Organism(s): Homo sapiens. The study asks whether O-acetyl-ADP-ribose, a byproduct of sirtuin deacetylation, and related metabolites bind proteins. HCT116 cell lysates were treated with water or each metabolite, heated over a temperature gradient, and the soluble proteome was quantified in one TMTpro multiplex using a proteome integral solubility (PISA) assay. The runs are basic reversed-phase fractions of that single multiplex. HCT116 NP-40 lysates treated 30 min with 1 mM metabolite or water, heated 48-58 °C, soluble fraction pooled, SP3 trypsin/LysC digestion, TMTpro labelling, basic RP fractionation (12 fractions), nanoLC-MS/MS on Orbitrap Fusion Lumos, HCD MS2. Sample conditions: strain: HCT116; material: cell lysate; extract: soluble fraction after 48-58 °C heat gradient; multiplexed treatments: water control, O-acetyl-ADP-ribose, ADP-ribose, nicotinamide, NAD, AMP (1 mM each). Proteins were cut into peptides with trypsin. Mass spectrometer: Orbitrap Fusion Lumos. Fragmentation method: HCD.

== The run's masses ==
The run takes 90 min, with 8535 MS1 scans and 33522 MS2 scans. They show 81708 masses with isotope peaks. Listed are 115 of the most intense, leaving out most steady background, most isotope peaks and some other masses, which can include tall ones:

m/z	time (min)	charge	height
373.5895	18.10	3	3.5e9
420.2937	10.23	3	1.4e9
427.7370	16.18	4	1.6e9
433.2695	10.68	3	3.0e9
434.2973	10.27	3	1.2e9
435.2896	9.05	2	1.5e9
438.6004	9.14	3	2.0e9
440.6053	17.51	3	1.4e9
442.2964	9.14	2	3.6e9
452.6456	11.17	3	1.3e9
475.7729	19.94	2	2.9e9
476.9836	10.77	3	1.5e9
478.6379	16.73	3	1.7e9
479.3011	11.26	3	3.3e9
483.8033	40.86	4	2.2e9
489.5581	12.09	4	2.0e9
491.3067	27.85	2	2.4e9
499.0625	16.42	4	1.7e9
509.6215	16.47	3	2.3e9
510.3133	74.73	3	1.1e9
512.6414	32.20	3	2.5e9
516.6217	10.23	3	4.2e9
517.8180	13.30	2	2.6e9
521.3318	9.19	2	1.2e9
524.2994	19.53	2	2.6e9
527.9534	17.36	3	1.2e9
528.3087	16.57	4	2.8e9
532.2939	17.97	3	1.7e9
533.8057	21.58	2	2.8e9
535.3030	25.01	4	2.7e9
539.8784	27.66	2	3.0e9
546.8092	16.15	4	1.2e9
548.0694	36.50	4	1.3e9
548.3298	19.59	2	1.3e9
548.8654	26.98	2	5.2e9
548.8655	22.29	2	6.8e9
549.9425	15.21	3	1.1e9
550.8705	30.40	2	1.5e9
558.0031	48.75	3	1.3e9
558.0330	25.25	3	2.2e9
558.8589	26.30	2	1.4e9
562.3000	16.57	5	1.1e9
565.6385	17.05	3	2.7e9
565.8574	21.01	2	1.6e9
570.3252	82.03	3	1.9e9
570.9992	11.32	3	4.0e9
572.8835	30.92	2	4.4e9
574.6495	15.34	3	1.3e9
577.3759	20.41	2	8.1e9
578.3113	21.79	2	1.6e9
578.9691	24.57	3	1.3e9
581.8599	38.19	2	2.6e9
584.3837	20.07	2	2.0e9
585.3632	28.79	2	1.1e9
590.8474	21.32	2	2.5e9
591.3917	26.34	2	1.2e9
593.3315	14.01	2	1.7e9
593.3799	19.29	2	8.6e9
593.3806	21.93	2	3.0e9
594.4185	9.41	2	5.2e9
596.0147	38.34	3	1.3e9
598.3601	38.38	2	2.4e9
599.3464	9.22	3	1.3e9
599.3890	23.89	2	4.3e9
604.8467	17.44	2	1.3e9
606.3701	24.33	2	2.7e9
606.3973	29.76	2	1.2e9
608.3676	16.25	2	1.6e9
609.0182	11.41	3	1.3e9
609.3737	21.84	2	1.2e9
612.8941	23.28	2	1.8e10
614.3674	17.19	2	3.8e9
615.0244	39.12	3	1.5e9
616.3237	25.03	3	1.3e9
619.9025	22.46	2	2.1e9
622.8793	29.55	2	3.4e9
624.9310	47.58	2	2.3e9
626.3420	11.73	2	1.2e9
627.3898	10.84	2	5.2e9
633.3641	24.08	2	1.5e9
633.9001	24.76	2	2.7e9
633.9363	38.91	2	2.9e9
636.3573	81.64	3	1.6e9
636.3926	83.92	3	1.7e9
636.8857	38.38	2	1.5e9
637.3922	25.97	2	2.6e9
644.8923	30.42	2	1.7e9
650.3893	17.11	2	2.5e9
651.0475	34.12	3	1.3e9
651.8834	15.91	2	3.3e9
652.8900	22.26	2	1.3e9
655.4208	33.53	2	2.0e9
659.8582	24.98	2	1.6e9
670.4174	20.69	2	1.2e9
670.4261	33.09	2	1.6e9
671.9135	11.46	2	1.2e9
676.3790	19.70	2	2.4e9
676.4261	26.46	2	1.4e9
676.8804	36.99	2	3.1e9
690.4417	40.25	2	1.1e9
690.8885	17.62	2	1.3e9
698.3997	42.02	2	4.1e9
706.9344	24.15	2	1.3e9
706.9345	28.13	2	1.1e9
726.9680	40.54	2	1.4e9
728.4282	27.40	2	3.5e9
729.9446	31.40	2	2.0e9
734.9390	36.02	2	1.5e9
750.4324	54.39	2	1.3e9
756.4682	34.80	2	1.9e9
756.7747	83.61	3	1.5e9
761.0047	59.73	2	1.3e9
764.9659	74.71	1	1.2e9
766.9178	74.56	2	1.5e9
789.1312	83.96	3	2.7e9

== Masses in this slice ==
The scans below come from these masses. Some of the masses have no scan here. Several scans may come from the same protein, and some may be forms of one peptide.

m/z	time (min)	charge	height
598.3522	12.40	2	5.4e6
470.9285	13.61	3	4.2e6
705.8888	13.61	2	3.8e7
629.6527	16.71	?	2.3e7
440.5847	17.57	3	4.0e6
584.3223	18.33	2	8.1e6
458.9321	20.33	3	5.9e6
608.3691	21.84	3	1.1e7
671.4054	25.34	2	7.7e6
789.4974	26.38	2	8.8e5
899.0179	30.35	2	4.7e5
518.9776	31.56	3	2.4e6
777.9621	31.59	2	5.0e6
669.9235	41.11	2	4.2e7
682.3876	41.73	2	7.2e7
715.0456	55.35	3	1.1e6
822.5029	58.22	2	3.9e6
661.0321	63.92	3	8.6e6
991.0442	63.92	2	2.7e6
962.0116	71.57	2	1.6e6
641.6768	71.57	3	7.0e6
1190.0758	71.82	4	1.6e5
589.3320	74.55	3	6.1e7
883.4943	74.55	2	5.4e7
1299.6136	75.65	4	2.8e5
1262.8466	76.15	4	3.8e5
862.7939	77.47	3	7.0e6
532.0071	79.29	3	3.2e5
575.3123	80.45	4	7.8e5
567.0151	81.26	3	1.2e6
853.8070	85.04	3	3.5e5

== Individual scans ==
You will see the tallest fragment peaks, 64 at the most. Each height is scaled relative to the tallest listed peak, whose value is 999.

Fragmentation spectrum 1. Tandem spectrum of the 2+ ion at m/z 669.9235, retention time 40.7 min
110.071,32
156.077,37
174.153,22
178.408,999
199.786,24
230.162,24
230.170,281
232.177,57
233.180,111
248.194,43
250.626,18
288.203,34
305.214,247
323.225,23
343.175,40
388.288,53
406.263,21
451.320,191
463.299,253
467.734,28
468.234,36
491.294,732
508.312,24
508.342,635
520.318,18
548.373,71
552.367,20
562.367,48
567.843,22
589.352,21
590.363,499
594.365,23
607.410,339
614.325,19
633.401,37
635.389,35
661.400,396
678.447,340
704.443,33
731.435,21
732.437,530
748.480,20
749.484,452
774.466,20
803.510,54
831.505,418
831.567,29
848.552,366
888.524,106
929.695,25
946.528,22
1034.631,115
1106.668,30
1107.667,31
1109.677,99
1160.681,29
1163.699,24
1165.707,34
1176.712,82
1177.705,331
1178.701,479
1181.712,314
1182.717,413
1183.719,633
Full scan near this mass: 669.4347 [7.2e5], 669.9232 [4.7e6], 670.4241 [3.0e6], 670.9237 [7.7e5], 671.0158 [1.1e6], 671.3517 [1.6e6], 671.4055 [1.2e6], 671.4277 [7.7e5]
Interpretation: (tmtpro)-WVAAVGK(tmtpro)
Match confidence: 0.99
Protein: Prostaglandin E synthase 2 (PTGES2, Q9H7Z7)
Assigned peaks: 305.21 is whole tag | 451.32 is y1 | 463.30 is a1 | 491.29 is b1 | 508.34 is y2 | 562.37 is a2 | 590.36 is b2 | 607.41 is y3 | 633.40 is a3 | 661.40 is b3 | 678.45 is y4 | 704.44 is a4 | 732.44 is b4 | 749.48 is y5 | 803.51 is a5 | 831.51 is b5 | 848.55 is y6 | 888.52 is b6

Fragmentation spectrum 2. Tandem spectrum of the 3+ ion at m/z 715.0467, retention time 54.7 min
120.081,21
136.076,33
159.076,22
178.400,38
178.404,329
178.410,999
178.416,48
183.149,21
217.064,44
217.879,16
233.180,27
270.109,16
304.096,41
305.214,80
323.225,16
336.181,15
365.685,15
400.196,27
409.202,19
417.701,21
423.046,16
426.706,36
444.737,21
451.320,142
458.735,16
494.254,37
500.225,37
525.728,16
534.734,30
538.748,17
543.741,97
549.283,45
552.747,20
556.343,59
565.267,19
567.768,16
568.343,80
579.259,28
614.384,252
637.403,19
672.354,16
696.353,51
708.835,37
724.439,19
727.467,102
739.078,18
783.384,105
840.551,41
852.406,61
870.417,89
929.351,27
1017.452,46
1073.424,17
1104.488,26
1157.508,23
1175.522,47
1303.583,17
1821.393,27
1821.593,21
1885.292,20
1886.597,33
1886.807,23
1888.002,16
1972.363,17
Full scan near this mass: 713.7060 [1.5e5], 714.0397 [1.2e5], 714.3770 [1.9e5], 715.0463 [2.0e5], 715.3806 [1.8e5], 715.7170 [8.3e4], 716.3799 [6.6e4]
Interpretation: (tmtpro)-EDFSSM(ox)SAQLLYK(tmtpro)
Match confidence: 0.99
Protein: Rabankyrin-5 (ANKFY1, Q9P2R3)
Assigned peaks: 120.08 is imm. F | 136.08 is imm. Y | 305.21 is whole tag | 451.32 is y1 | 549.28 is b2 | 614.38 is y2 | 696.35 is b3 | 727.47 is y3 | 783.38 is b4 | 840.55 is y4 | 852.41 is b5-18 | 870.42 is b5 | 1017.45 is b6 | 1104.49 is b7 | 1157.51 is b8-18 | 1175.52 is b8 | 1303.58 is b9

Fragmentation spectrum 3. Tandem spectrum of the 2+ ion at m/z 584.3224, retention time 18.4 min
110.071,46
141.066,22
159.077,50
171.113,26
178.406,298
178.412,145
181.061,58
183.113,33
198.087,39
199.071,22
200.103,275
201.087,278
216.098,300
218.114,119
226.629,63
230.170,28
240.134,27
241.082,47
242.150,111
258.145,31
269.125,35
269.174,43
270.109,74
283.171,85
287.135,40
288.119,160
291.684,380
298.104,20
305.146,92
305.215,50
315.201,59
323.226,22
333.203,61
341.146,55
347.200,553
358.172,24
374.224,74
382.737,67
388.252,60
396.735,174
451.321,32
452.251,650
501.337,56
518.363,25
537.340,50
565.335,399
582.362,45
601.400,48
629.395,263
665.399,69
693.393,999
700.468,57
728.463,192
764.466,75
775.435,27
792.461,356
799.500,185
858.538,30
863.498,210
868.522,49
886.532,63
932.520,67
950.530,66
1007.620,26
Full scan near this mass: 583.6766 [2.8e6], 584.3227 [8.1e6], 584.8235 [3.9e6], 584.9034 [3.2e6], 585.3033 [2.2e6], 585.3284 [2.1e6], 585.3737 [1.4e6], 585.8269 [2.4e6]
Interpretation: (tmtpro)-M(ox)LQVASQA
Match confidence: 0.99
Protein: WW domain-binding protein 2 (WBP2, Q969T9)
Assigned peaks: 141.07 is internal-AS-18 | 159.08 is internal-AS | 171.11 is internal-VA | 198.09 is internal-SQ-18 | 200.10 is y2-18 | 201.09 is y2-17 | 216.10 is internal-SQ | 218.11 is y2 | 240.13 is internal-VAS-18 | 242.15 is internal-LQ | 258.15 is internal-VAS | 287.14 is y3-18 | 288.12 is y3-17 | 305.15 is y3 | 305.22 is whole tag | 358.17 is y4-18 | 452.25 is b1 | 501.34 is b2-64 | 537.34 is a2 | 565.34 is b2 | 629.40 is b3-64 | 665.40 is a3 | 693.39 is b3 | 728.46 is b4-64 | 764.47 is a4 | 775.44 is b4-17 | 792.46 is b4 | 799.50 is b5-64 | 863.50 is b5 | 886.53 is b6-64 | 932.52 is b6-18 | 950.53 is b6

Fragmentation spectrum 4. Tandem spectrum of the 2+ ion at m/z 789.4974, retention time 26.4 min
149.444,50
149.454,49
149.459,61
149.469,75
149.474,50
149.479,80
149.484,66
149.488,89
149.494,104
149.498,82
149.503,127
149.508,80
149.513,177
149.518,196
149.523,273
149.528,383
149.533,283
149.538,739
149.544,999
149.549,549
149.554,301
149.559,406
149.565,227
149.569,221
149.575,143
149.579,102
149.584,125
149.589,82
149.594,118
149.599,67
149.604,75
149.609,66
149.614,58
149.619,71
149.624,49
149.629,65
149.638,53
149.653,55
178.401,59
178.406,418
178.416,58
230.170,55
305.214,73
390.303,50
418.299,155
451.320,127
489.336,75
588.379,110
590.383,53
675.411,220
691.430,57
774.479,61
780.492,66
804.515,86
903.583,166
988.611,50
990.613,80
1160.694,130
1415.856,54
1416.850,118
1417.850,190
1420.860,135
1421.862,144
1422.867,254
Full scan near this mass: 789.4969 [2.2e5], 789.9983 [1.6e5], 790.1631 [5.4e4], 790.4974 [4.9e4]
Interpretation: (tmtpro)-IATTLVSHK(tmtpro)
Match confidence: 0.99
Protein: Rabankyrin-5 (ANKFY1, Q9P2R3)
Assigned peaks: 305.21 is whole tag | 390.30 is a1 | 418.30 is b1 | 451.32 is y1 | 489.34 is b2 | 588.38 is y2 | 590.38 is b3 | 675.41 is y3 | 691.43 is b4 | 774.48 is y4 | 780.49 is precursor-18^2+ | 804.52 is b5 | 903.58 is b6 | 988.61 is y6 | 990.61 is b7 | 1160.69 is y8

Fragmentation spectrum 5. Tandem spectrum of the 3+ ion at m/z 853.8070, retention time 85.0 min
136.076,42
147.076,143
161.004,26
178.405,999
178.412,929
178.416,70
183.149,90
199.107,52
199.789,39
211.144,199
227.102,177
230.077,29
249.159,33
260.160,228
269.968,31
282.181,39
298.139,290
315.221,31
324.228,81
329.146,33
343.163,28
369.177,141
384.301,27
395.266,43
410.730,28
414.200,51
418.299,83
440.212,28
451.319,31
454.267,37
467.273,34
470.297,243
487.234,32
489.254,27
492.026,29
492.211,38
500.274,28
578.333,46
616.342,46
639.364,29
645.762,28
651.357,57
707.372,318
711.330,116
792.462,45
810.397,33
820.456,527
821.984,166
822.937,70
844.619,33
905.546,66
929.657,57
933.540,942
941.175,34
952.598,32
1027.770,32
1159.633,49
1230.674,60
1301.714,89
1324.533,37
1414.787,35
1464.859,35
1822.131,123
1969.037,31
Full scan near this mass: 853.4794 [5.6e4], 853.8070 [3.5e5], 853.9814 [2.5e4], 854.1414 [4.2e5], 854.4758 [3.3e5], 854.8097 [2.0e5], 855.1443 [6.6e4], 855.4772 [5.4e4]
Interpretation: (tmtpro)-IC(cam)ELLPEAAINDVYLAPLLQ
Match confidence: 0.99
Protein: Importin subunit beta-1 (KPNB1, Q14974)
Assigned peaks: 136.08 is imm. Y | 147.08 is y1 | 260.16 is y2 | 282.18 is internal-LAP | 298.14 is internal-PEA | 324.23 is internal-LLP | 329.15 is internal-NDV | 343.16 is internal-IND | 369.18 is internal-PEAA | 395.27 is internal-LAPL | 414.20 is internal-AIND | 418.30 is b1 | 470.30 is y4 | 492.21 is internal-NDVY | 578.33 is b2 | 707.37 is b3 | 792.46 is a4 | 820.46 is b4 | 905.55 is a5 | 933.54 is b5 | 1159.63 is b7 | 1230.67 is b8 | 1301.71 is b9 | 1414.79 is b10

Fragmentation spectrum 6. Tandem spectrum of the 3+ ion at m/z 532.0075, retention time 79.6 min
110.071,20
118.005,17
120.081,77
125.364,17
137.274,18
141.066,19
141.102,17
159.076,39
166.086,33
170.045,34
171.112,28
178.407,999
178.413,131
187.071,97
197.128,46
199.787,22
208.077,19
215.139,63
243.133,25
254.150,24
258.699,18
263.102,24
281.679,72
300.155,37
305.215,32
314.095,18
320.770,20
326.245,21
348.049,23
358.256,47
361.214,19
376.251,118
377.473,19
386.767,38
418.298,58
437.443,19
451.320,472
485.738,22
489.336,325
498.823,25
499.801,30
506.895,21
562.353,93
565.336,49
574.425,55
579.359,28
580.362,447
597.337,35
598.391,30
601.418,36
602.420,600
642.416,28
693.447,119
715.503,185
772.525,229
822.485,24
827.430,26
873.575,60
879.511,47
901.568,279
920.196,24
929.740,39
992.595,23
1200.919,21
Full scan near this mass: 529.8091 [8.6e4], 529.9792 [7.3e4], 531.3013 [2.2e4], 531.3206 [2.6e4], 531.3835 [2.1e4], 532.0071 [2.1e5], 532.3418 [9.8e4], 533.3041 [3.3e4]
Interpretation: (tmtpro)-ALILGELEK(tmtpro)
Match confidence: 0.99
Protein: Out at first protein homolog (OAF, Q86UD1)
Assigned peaks: 159.08 is internal-GE-28 | 171.11 is internal-LG | 187.07 is internal-GE | 215.14 is internal-EL-28 | 243.13 is internal-EL | 281.68 is y2-18^2+ | 300.16 is internal-LGE | 305.22 is whole tag | 376.25 is b1 | 451.32 is y1 | 489.34 is b2 | 562.35 is y2-18 | 574.43 is a3 | 580.36 is y2 | 602.42 is b3 | 693.45 is y3 | 715.50 is b4 | 772.53 is b5 | 822.49 is y4 | 873.58 is a6 | 879.51 is y5 | 901.57 is b6 | 992.60 is y6

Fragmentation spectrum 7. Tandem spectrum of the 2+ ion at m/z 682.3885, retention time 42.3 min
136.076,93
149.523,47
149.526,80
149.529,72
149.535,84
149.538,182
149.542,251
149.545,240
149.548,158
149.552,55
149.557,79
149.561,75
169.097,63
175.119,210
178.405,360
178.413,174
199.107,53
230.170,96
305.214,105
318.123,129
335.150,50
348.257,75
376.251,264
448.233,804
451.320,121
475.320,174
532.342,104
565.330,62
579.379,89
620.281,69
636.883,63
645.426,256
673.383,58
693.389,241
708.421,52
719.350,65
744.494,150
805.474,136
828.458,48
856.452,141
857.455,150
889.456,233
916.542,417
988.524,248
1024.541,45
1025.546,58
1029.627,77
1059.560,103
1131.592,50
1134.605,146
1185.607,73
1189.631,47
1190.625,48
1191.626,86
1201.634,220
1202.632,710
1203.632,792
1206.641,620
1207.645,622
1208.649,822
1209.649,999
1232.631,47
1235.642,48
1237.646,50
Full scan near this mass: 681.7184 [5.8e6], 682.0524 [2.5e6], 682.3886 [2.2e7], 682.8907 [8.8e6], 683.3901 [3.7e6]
Interpretation: (tmtpro)-AVGLVGDLC(cam)R
Match confidence: 0.99
Protein: Importin subunit beta-1 (KPNB1, Q14974)
Assigned peaks: 175.12 is y1 | 305.21 is whole tag | 318.12 is y2-17 | 335.15 is y2 | 348.26 is a1 | 376.25 is b1 | 448.23 is y3 | 475.32 is b2 | 532.34 is b3 | 620.28 is y5 | 645.43 is b4 | 673.38 is precursor-18^2+ | 719.35 is y6 | 744.49 is b5 | 889.46 is y8 | 916.54 is b7 | 988.52 is y9 | 1029.63 is b8

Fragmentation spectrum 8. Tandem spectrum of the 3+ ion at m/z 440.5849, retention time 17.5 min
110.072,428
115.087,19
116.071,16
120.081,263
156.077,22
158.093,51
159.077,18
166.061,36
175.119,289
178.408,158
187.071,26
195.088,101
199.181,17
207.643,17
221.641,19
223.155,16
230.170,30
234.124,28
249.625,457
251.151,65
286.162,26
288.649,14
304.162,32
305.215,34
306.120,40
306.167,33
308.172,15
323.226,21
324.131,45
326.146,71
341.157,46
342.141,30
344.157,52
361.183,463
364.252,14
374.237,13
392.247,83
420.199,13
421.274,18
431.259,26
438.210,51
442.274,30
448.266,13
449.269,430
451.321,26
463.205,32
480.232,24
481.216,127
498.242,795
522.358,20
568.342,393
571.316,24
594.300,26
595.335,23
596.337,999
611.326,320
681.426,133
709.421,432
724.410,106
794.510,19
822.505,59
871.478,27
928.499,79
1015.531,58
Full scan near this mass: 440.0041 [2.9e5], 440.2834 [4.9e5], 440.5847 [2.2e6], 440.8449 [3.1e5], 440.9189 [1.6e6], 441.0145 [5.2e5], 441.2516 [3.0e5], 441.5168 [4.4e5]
Interpretation: (tmtpro)-SGFLIHGER
Match confidence: 0.99
Protein: Sprouty-related, EVH1 domain-containing protein 2 (SPRED2, Q7Z698)
Assigned peaks: 110.07 is imm. H | 120.08 is imm. F | 158.09 is y1-17 | 159.08 is internal-GE-28 | 175.12 is y1 | 187.07 is internal-GE | 195.09 is internal-HG | 223.16 is internal-IH-28 | 249.63 is y4^2+ | 251.15 is internal-IH | 304.16 is y2 | 305.22 is whole tag | 306.12 is internal-HGE-18 | 306.17 is y5^2+ | 308.17 is internal-IHG | 324.13 is internal-HGE | 344.16 is y3-17 | 361.18 is y3 | 364.25 is a1 | 392.25 is b1 | 421.27 is a2 | 431.26 is b2-18 | 449.27 is b2 | 480.23 is y4-18 | 481.22 is y4-17 | 498.24 is y4 | 568.34 is a3 | 594.30 is y5-17 | 596.34 is b3 | 611.33 is y5 | 681.43 is a4 | 709.42 is b4 | 724.41 is y6 | 794.51 is a5 | 822.51 is b5 | 871.48 is y7 | 928.50 is y8

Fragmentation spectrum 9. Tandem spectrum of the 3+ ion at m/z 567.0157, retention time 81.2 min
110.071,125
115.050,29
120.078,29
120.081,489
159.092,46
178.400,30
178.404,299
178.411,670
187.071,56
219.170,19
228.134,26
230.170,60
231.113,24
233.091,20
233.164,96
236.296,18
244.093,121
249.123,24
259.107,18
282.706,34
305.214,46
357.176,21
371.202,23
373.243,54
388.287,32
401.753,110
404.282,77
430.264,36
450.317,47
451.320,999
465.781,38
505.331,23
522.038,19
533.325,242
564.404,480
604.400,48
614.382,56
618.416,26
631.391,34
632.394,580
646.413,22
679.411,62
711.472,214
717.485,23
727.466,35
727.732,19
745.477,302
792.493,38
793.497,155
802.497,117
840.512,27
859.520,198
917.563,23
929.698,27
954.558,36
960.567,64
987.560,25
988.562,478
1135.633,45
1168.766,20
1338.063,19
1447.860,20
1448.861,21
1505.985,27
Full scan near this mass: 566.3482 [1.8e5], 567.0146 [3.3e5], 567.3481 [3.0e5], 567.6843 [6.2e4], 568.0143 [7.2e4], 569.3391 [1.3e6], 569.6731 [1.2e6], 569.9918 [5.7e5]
Interpretation: (tmtpro)-VEVLGGEFLK(tmtpro)
Match confidence: 0.99
Protein: Importin subunit beta-1 (KPNB1, Q14974)
Assigned peaks: 115.05 is internal-GG | 120.08 is imm. F | 187.07 is internal-GE | 228.13 is internal-LGG | 244.09 is internal-GGE | 282.71 is y2^2+ | 305.21 is whole tag | 357.18 is internal-LGGE | 404.28 is b1 | 451.32 is y1 | 505.33 is a2 | 533.33 is b2 | 564.40 is y2 | 604.40 is a3 | 614.38 is b3-18 | 632.39 is b3 | 711.47 is y3 | 717.49 is a4 | 727.47 is b4-18 | 745.48 is b4 | 802.50 is b5 | 840.51 is y4 | 859.52 is b6 | 954.56 is y6 | 960.57 is a7 | 988.56 is b7 | 1135.63 is b8

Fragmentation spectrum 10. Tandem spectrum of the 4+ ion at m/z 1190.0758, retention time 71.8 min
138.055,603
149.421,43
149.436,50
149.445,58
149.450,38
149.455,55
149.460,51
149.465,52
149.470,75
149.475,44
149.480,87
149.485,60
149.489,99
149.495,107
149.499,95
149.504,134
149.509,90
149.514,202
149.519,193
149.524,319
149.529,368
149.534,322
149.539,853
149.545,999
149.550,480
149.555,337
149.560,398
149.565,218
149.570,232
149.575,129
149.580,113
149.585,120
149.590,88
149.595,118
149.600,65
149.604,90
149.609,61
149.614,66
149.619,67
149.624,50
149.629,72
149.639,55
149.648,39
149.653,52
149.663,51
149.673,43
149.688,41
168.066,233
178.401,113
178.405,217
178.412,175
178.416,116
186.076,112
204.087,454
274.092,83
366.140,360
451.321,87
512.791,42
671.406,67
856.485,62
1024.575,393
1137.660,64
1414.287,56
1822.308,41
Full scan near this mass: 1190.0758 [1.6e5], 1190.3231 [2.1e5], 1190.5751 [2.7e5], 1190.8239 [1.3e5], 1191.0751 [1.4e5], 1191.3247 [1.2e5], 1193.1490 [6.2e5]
Interpretation: unassigned

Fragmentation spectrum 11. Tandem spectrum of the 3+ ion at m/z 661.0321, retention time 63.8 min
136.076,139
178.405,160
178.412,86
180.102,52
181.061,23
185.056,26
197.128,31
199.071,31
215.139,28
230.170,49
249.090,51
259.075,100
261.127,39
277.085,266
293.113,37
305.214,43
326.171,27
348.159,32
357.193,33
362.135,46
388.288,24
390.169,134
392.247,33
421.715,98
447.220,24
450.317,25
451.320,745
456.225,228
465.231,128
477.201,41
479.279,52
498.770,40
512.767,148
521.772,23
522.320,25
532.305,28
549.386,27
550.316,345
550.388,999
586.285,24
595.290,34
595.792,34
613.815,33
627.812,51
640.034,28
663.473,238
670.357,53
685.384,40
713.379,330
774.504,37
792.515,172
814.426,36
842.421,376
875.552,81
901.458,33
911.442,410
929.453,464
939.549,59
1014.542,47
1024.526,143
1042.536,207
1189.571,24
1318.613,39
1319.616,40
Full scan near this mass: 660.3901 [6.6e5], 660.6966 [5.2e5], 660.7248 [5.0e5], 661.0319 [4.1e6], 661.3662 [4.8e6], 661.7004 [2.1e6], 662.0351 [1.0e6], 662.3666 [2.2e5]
Interpretation: (tmtpro)-SSAYESLM(ox)EIVK(tmtpro)
Match confidence: 0.99
Protein: Importin subunit beta-1 (KPNB1, Q14974)
Assigned peaks: 136.08 is imm. Y | 249.09 is internal-M(ox)E-28 | 259.08 is internal-M(ox)E-18 | 261.13 is internal-LM(ox) | 277.09 is internal-M(ox)E | 293.11 is internal-YE | 305.21 is whole tag | 348.16 is internal-SLM(ox) | 390.17 is internal-LM(ox)E | 392.25 is b1 | 451.32 is y1 | 477.20 is internal-ESLM(ox) | 479.28 is b2 | 522.32 is a3 | 532.31 is b3-18 | 550.32 is b3 | 550.39 is y2 | 663.47 is y3 | 685.38 is a4 | 713.38 is b4 | 774.50 is y4-18 | 792.52 is y4 | 814.43 is a5 | 842.42 is b5 | 875.55 is y5-64 | 901.46 is a6 | 911.44 is b6-18 | 929.45 is b6 | 939.55 is y5 | 1014.54 is a7 | 1024.53 is b7-18 | 1042.54 is b7 | 1189.57 is b8 | 1318.61 is b9 | 1319.62 is b9 13C

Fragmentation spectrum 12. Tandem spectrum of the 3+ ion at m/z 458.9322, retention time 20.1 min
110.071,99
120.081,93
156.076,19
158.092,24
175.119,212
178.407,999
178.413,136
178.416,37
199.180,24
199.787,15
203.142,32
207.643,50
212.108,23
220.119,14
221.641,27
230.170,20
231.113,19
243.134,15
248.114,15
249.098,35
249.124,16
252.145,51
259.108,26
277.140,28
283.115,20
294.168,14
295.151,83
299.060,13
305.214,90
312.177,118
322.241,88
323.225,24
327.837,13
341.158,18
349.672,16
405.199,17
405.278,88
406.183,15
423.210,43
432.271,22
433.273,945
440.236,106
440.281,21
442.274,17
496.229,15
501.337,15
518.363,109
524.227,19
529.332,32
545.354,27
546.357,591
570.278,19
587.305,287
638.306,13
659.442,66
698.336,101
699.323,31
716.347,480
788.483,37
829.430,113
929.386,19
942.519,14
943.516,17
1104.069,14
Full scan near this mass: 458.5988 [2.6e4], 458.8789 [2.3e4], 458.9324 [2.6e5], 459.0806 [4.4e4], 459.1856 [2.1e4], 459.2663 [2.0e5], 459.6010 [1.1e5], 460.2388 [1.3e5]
Interpretation: (tmtpro)-QLIEFQHR
Match confidence: 0.99
Protein: Protein Hook homolog 1 (HOOK1, Q9UJC3)
Assigned peaks: 110.07 is imm. H | 120.08 is imm. F | 158.09 is y1-17 | 175.12 is y1 | 212.11 is y3-17^2+ | 243.13 is internal-IE | 294.17 is y2-18 | 295.15 is y2-17 | 305.21 is whole tag | 312.18 is y2 | 349.67 is y5-18^2+ | 405.28 is a1 | 423.21 is y3-17 | 433.27 is b1 | 440.24 is y3 | 518.36 is a2 | 529.33 is b2-17 | 546.36 is b2 | 570.28 is y4-17 | 587.31 is y4 | 659.44 is b3 | 698.34 is y5-18 | 699.32 is y5-17 | 716.35 is y5 | 788.48 is b4 | 829.43 is y6 | 942.52 is y7 | 943.52 is y7 13C

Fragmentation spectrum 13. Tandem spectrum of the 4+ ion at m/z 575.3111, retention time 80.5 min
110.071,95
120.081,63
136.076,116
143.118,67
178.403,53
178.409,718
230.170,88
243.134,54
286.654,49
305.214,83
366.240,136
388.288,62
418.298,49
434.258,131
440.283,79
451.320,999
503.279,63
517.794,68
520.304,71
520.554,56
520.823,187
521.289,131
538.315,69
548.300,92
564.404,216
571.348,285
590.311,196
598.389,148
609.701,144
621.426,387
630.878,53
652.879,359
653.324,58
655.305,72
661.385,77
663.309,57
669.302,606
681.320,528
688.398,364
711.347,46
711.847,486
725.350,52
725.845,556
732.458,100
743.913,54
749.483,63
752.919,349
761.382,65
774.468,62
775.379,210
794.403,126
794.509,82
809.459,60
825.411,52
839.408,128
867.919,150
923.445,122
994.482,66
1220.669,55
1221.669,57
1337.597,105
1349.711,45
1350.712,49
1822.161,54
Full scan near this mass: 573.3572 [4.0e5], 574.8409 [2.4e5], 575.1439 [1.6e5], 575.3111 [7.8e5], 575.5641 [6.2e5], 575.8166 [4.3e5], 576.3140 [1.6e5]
Interpretation: unassigned

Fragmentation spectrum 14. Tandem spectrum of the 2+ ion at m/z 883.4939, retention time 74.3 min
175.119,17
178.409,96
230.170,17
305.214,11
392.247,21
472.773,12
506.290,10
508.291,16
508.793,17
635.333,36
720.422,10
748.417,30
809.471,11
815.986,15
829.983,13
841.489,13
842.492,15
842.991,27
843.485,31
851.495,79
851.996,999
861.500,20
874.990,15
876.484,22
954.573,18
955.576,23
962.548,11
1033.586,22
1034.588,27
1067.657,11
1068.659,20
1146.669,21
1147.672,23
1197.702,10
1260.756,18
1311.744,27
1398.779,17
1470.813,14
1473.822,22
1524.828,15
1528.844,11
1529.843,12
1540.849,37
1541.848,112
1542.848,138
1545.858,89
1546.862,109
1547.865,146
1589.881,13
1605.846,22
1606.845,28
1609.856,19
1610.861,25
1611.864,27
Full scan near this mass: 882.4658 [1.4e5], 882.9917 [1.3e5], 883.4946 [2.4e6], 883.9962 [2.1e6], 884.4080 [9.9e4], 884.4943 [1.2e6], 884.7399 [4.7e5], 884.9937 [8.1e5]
Interpretation: (tmtpro)-SNEILTAIIQGM(ox)R
Match confidence: 0.90
Protein: Importin subunit beta-1 (KPNB1, Q14974)
Assigned peaks: 175.12 is y1 | 305.21 is whole tag | 392.25 is b1 | 506.29 is b2 | 635.33 is b3 | 720.42 is a4 | 748.42 is b4 | 841.49 is y8-64 | 843.49 is b5-18 | 851.50 is precursor-64^2+ | 861.50 is b5 | 954.57 is y9-64 | 962.55 is b6 | 1033.59 is b7 | 1034.59 is b7 13C | 1067.66 is y10-64 | 1146.67 is b8 | 1147.67 is b8 13C

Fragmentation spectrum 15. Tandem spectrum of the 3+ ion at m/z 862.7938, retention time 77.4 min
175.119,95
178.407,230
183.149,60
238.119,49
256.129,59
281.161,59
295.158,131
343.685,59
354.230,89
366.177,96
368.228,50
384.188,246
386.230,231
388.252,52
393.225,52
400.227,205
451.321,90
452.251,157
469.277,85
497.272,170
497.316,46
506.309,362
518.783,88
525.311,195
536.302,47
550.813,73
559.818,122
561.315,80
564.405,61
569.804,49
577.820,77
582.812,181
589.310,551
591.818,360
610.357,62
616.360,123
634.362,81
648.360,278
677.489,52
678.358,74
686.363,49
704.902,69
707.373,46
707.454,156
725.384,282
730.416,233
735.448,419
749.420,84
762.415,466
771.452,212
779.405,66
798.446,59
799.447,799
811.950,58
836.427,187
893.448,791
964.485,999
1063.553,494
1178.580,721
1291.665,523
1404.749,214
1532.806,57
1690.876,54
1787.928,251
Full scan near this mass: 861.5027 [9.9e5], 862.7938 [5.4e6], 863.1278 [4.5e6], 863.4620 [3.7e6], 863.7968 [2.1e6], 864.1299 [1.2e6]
Interpretation: (tmtpro)-M(ox)HPLPGTQLLDVAGGTGDIAFR
Match confidence: 0.99
Protein: 2-methoxy-6-polyprenyl-1,4-benzoquinol methylase, mitochondrial (COQ5, Q5HYK3)
Assigned peaks: 175.12 is y1 | 238.12 is internal-PGT-18 | 256.13 is internal-PGT | 295.16 is b2^2+ | 343.69 is b3^2+ | 384.19 is internal-PGTQ | 393.23 is y3 | 400.23 is b4^2+ | 452.25 is b1 | 497.27 is internal-PGTQL | 506.31 is y4 | 518.78 is b7-18^2+ | 525.31 is b2-64 | 561.32 is a2 | 582.81 is b8-18^2+ | 589.31 is b2 | 591.82 is b8^2+ | 610.36 is internal-PGTQLL | 648.36 is b9^2+ | 678.36 is y6 | 686.36 is b3 | 704.90 is b10^2+ | 735.45 is b4-64 | 762.42 is b11^2+ | 771.45 is a4 | 779.41 is y7 | 799.45 is b4 | 811.95 is b12^2+ | 836.43 is y8 | 893.45 is y9 | 964.49 is y10 | 1063.55 is y11 | 1178.58 is y12 | 1291.67 is y13 | 1404.75 is y14 | 1532.81 is y15 | 1690.88 is y17 | 1787.93 is y18

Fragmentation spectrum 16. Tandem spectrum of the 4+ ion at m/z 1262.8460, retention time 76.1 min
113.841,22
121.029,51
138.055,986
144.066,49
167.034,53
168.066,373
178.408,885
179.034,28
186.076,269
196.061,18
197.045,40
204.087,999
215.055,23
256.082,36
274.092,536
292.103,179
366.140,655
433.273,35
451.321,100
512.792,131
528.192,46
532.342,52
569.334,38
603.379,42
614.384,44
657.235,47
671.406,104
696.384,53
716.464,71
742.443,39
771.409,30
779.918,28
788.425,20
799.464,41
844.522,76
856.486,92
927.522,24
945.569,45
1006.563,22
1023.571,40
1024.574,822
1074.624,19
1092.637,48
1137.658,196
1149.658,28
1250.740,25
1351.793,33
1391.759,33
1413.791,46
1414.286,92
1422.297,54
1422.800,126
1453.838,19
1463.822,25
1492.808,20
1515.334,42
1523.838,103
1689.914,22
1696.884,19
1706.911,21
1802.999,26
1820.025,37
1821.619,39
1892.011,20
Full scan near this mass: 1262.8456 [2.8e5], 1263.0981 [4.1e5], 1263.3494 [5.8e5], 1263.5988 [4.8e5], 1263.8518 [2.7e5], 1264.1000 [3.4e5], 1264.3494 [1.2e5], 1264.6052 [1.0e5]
Interpretation: (tmtpro)-QVALQTFGN(HexNAc4Hex5NeuAc2)QTTIIPAGGAGYK(tmtpro)
Match confidence: 0.90
Protein: Golgi-resident adenosine 3',5'-bisphosphate 3'-phosphatase (BPNT2, Q9NX62)
Assigned peaks: 138.06 is HexNAc fragment | 144.07 is HexNAc fragment | 168.07 is HexNAc-2H2O | 186.08 is HexNAc-H2O | 204.09 is HexNAc | 274.09 is NeuAc-H2O | 292.10 is NeuAc | 366.14 is HexHexNAc | 433.27 is b1 | 451.32 is y1 | 512.79 is y8^2+ | 528.19 is Hex2HexNAc | 532.34 is b2 | 569.33 is y9^2+ | 603.38 is b3 | 614.38 is y2 | 657.24 is HexHexNAcNeuAc | 671.41 is y3 | 716.46 is b4 | 742.44 is y4 | 799.46 is y5 | 844.52 is b5 | 856.49 is y6 | 927.52 is y7 | 945.57 is b6 | 1024.57 is y8 | 1074.62 is b7-18 | 1092.64 is b7 | 1137.66 is y9 | 1149.66 is b8 | 1250.74 is y10 | 1351.79 is y11 | 1391.76 is b10 | 1422.30 is Y0^2+ | 1422.80 is Y0^2+ 13C | 1492.81 is b11 | 1523.84 is Y1^2+ | 1689.91 is b13-17 | 1803.00 is b14-17 | 1820.03 is b14

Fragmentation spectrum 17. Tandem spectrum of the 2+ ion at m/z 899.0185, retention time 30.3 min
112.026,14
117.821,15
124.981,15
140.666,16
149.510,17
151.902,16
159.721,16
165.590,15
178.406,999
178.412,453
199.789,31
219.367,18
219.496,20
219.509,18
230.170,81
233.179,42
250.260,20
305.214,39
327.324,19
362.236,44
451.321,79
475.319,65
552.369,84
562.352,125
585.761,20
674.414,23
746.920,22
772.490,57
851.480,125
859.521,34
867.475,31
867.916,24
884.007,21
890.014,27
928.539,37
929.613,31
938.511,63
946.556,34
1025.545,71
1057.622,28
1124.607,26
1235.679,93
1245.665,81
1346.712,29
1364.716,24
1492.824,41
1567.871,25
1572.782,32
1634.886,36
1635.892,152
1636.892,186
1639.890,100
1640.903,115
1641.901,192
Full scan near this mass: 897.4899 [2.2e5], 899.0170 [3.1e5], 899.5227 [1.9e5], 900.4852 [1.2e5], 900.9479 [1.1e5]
Interpretation: (tmtpro)-GLSPLSSPSDTK(tmtpro)
Match confidence: 0.99
Protein: Apoptotic chromatin condensation inducer in the nucleus (ACIN1, Q9UKV3)
Assigned peaks: 305.21 is whole tag | 362.24 is b1 | 451.32 is y1 | 475.32 is b2 | 552.37 is y2 | 562.35 is b3 | 772.49 is b5 | 851.48 is y5 | 859.52 is b6 | 890.01 is precursor-18^2+ | 928.54 is b7-18 | 938.51 is y6 | 946.56 is b7 | 1025.55 is y7 | 1235.68 is y9 | 1245.67 is b10 | 1346.71 is b11

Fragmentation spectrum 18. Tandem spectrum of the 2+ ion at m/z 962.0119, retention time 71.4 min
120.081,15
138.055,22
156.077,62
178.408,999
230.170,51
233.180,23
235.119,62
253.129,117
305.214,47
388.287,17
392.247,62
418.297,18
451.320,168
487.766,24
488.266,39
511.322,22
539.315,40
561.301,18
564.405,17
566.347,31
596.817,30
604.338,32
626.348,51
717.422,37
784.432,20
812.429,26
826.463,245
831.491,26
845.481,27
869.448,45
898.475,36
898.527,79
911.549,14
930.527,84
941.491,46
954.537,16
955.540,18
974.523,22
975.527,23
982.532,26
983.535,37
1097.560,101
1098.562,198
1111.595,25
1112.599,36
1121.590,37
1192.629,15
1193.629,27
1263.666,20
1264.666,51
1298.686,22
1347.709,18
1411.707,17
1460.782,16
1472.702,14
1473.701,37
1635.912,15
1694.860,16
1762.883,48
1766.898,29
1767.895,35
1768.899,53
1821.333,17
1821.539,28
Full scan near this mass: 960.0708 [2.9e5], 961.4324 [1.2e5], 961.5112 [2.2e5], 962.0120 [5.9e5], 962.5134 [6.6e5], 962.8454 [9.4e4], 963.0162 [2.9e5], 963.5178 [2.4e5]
Interpretation: (tmtpro)-SFSWGIDPYDK(tmtpro)
Match confidence: 0.99
Protein: Sortilin-related receptor (SORL1, Q92673)
Assigned peaks: 120.08 is imm. F | 305.21 is whole tag | 392.25 is b1 | 451.32 is y1 | 511.32 is a2 | 539.32 is b2 | 566.35 is y2 | 626.35 is b3 | 784.43 is a4 | 812.43 is b4 | 826.46 is y4 | 869.45 is b5 | 941.49 is y5 | 954.54 is a6 | 955.54 is a6 13C | 982.53 is b6 | 1097.56 is b7 | 1111.60 is y7 | 1472.70 is b10

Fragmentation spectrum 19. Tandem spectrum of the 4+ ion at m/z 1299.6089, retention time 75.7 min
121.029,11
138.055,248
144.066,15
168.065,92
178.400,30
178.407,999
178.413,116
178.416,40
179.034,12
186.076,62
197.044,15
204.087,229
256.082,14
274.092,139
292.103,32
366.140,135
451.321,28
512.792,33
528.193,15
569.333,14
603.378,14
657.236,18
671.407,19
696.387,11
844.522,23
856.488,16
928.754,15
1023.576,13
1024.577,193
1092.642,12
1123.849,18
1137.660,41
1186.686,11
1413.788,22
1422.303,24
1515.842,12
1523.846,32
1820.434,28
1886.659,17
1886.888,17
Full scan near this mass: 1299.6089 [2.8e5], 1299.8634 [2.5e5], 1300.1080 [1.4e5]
Interpretation: (tmtpro)-QVALQTFGNQTTIIPAGGAGYK(tmtpro) with an N-glycan of about 2352 Da, composition not settled
Match confidence: 0.90
Protein: Golgi-resident adenosine 3',5'-bisphosphate 3'-phosphatase (BPNT2, Q9NX62)
Assigned peaks: 138.06 is HexNAc fragment | 144.07 is HexNAc fragment | 168.07 is HexNAc-2H2O | 186.08 is HexNAc-H2O | 204.09 is HexNAc | 274.09 is NeuAc-H2O | 292.10 is NeuAc | 366.14 is HexHexNAc | 451.32 is y1 | 512.79 is y8^2+ | 528.19 is Hex2HexNAc | 569.33 is y9^2+ | 603.38 is b3 | 657.24 is HexHexNAcNeuAc | 671.41 is y3 | 844.52 is b5 | 856.49 is y6 | 1024.58 is y8 | 1092.64 is b7 | 1137.66 is y9 | 1422.30 is Y0^2+ | 1523.85 is Y1^2+

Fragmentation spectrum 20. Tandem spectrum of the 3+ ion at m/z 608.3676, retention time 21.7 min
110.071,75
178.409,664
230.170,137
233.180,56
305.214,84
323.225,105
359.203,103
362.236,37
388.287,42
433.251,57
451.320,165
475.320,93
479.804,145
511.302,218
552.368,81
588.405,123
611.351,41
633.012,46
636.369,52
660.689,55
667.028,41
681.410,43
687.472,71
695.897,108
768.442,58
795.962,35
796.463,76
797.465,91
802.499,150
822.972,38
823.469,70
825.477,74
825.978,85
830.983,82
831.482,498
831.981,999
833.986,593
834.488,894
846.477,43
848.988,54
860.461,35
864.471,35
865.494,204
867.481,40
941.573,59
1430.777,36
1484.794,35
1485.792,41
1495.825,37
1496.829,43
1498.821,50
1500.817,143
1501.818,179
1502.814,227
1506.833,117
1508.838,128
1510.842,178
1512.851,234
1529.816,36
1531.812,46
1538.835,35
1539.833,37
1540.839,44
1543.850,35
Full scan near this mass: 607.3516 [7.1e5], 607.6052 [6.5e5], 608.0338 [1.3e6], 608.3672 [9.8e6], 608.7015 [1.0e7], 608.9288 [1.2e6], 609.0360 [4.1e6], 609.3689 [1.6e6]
Interpretation: (tmtpro)-GLLVDRPSETK(tmtpro)
Match confidence: 0.99
Protein: Apoptotic chromatin condensation inducer in the nucleus (ACIN1, Q9UKV3)
Assigned peaks: 305.21 is whole tag | 362.24 is b1 | 433.25 is y5^2+ | 451.32 is y1 | 475.32 is b2 | 479.80 is b6^2+ | 511.30 is y6^2+ | 552.37 is y2 | 588.41 is b3 | 636.37 is b9^2+ | 681.41 is y3 | 687.47 is b4 | 768.44 is y4 | 802.50 is b5 | 865.49 is y5 | 941.57 is b6-17

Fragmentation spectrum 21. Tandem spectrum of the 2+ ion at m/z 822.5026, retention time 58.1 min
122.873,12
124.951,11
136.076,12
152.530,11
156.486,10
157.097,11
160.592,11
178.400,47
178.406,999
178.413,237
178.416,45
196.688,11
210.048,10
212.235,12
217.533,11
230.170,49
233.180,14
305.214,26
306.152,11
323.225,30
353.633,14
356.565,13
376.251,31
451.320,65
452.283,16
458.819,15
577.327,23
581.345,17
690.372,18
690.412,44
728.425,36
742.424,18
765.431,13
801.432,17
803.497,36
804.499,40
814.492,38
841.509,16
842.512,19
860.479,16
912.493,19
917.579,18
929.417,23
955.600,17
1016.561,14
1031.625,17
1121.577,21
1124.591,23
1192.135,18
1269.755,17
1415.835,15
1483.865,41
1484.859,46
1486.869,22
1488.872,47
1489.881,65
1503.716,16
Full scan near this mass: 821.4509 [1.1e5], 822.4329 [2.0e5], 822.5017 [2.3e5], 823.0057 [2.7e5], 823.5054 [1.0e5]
Interpretation: (tmtpro)-ASNLLLNYK(tmtpro)
Match confidence: 0.90
Protein: Serine/threonine-protein kinase VRK1 (VRK1, Q99986)
Assigned peaks: 136.08 is imm. Y | 305.21 is whole tag | 376.25 is b1 | 451.32 is y1 | 577.33 is b3 | 690.41 is b4 | 728.43 is y3 | 803.50 is b5 | 841.51 is y4

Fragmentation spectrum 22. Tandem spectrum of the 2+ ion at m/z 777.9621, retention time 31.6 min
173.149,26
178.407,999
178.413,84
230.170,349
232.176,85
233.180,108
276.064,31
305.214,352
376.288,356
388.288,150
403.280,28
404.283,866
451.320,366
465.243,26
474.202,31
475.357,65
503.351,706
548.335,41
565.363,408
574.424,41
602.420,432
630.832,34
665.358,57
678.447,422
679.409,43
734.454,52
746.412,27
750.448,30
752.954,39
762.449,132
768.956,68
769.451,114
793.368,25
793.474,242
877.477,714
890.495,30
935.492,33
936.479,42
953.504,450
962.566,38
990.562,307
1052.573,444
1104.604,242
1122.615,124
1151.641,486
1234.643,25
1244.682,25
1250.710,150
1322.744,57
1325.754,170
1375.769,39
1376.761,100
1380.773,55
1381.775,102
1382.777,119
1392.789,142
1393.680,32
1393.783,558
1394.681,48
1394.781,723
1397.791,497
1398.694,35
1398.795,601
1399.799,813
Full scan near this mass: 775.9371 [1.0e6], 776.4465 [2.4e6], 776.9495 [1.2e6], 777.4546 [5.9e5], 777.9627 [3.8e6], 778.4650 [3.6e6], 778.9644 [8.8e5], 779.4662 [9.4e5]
Interpretation: (tmtpro)-VVVC(cam)DINK(tmtpro)
Match confidence: 0.99
Protein: 2-methoxy-6-polyprenyl-1,4-benzoquinol methylase, mitochondrial (COQ5, Q5HYK3)
Assigned peaks: 276.06 is internal-C(cam)D | 305.21 is whole tag | 376.29 is a1 | 404.28 is b1 | 451.32 is y1 | 474.20 is internal-VVC(cam)D | 475.36 is a2 | 503.35 is b2 | 548.34 is y2-17 | 565.36 is y2 | 574.42 is a3 | 602.42 is b3 | 678.45 is y3 | 734.45 is a4 | 762.45 is b4 | 768.96 is precursor-18^2+ | 769.45 is precursor-17^2+ | 793.47 is y4 | 877.48 is b5 | 935.49 is y5-18 | 936.48 is y5-17 | 953.50 is y5 | 962.57 is a6 | 990.56 is b6 | 1052.57 is y6 | 1104.60 is b7 | 1151.64 is y7

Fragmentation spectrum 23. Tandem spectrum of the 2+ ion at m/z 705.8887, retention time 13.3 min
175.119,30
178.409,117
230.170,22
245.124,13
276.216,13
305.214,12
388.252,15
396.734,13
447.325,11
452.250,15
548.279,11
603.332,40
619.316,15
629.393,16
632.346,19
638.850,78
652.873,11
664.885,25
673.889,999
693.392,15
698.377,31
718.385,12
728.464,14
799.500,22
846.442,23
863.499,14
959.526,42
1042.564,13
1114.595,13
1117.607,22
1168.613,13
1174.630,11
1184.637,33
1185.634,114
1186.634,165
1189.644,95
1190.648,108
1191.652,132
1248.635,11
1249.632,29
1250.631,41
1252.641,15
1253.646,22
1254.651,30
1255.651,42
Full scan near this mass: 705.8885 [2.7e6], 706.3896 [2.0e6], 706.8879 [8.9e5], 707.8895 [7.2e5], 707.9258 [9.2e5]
Compared with scan 3, this peptide measures about 243.13 Da heavier. Recurring here: that scan's b1, b3 and b5. Shifted by that mass: scan 3's y3 to 548.28 (y5 here).
Interpretation: (tmtpro)-M(ox)LQVASQASR
Match confidence: 0.90
Protein: WW domain-binding protein 2 (WBP2, Q969T9)
Assigned peaks: 175.12 is y1 | 245.12 is y2-17 | 305.21 is whole tag | 452.25 is b1 | 548.28 is y5 | 619.32 is y6 | 629.39 is b3-64 | 673.89 is precursor-64^2+ | 693.39 is b3 | 718.39 is y7 | 728.46 is b4-64 | 799.50 is b5-64 | 846.44 is y8 | 863.50 is b5 | 959.53 is y9

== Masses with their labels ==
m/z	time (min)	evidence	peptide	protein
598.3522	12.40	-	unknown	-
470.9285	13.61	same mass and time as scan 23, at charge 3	(tmtpro)-M(ox)LQVASQASR	WBP2
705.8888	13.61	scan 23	(tmtpro)-M(ox)LQVASQASR	WBP2
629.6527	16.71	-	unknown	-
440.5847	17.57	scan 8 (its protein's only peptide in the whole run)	(tmtpro)-SGFLIHGER	SPRED2 (rests on one peptide)
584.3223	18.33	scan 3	(tmtpro)-M(ox)LQVASQA	WBP2
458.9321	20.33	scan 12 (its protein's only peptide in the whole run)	(tmtpro)-QLIEFQHR	HOOK1 (rests on one peptide)
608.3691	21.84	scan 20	(tmtpro)-GLLVDRPSETK(tmtpro)	ACIN1
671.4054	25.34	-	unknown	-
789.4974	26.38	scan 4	(tmtpro)-IATTLVSHK(tmtpro)	ANKFY1
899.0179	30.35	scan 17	(tmtpro)-GLSPLSSPSDTK(tmtpro)	ACIN1
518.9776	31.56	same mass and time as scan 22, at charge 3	(tmtpro)-VVVC(cam)DINK(tmtpro)	COQ5
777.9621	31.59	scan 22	(tmtpro)-VVVC(cam)DINK(tmtpro)	COQ5
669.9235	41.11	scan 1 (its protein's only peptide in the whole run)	(tmtpro)-WVAAVGK(tmtpro)	PTGES2 (rests on one peptide)
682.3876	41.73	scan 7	(tmtpro)-AVGLVGDLC(cam)R	KPNB1
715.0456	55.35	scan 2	(tmtpro)-EDFSSM(ox)SAQLLYK(tmtpro)	ANKFY1
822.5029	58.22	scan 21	(tmtpro)-ASNLLLNYK(tmtpro)	VRK1
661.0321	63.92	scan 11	(tmtpro)-SSAYESLM(ox)EIVK(tmtpro)	KPNB1
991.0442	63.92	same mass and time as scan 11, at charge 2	(tmtpro)-SSAYESLM(ox)EIVK(tmtpro)	KPNB1
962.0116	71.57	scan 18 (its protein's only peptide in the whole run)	(tmtpro)-SFSWGIDPYDK(tmtpro)	SORL1 (rests on one peptide)
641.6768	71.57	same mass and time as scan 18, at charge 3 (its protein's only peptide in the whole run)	(tmtpro)-SFSWGIDPYDK(tmtpro)	SORL1 (rests on one peptide)
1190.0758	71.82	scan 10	unknown	-
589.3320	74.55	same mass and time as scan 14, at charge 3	(tmtpro)-SNEILTAIIQGM(ox)R	KPNB1
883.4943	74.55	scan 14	(tmtpro)-SNEILTAIIQGM(ox)R	KPNB1
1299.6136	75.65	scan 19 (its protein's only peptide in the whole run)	(tmtpro)-QVALQTFGNQTTIIPAGGAGYK(tmtpro), glycosylated (about 2352 Da of glycan, composition uncertain)	BPNT2 (rests on one peptide)
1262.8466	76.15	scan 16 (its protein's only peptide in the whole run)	(tmtpro)-QVALQTFGN(HexNAc4Hex5NeuAc2)QTTIIPAGGAGYK(tmtpro)	BPNT2 (rests on one peptide)
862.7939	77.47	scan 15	(tmtpro)-M(ox)HPLPGTQLLDVAGGTGDIAFR	COQ5
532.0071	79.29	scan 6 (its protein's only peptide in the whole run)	(tmtpro)-ALILGELEK(tmtpro)	OAF (rests on one peptide)
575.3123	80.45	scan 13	unknown	-
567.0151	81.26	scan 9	(tmtpro)-VEVLGGEFLK(tmtpro)	KPNB1
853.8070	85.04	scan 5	(tmtpro)-IC(cam)ELLPEAAINDVYLAPLLQ	KPNB1

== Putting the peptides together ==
- Scans 2 and 4: 2 peptides of Rabankyrin-5 (ANKFY1, Q9P2R3). These scans cover residues 200-212 and 271-279 of its 1169 residues.
- Scans 3 and 23: 2 peptides of WW domain-binding protein 2 (WBP2, Q969T9). These scans cover residues 126-135 of its 261 residues.
- Scans 5, 7, 9, 11 and 14: 5 peptides of Importin subunit beta-1 (KPNB1, Q14974). These scans cover residues 170-182, 435-454, 526-537, 636-645 and 670-679 of its 876 residues.
- Scans 15 and 22: 2 peptides of 2-methoxy-6-polyprenyl-1,4-benzoquinol methylase, mitochondrial (COQ5, Q5HYK3). These scans cover residues 102-123 and 167-174 of its 327 residues.
- Scans 17 and 20: 2 peptides of Apoptotic chromatin condensation inducer in the nucleus (ACIN1, Q9UKV3). These scans cover residues 476-487 and 1097-1107 of its 1341 residues.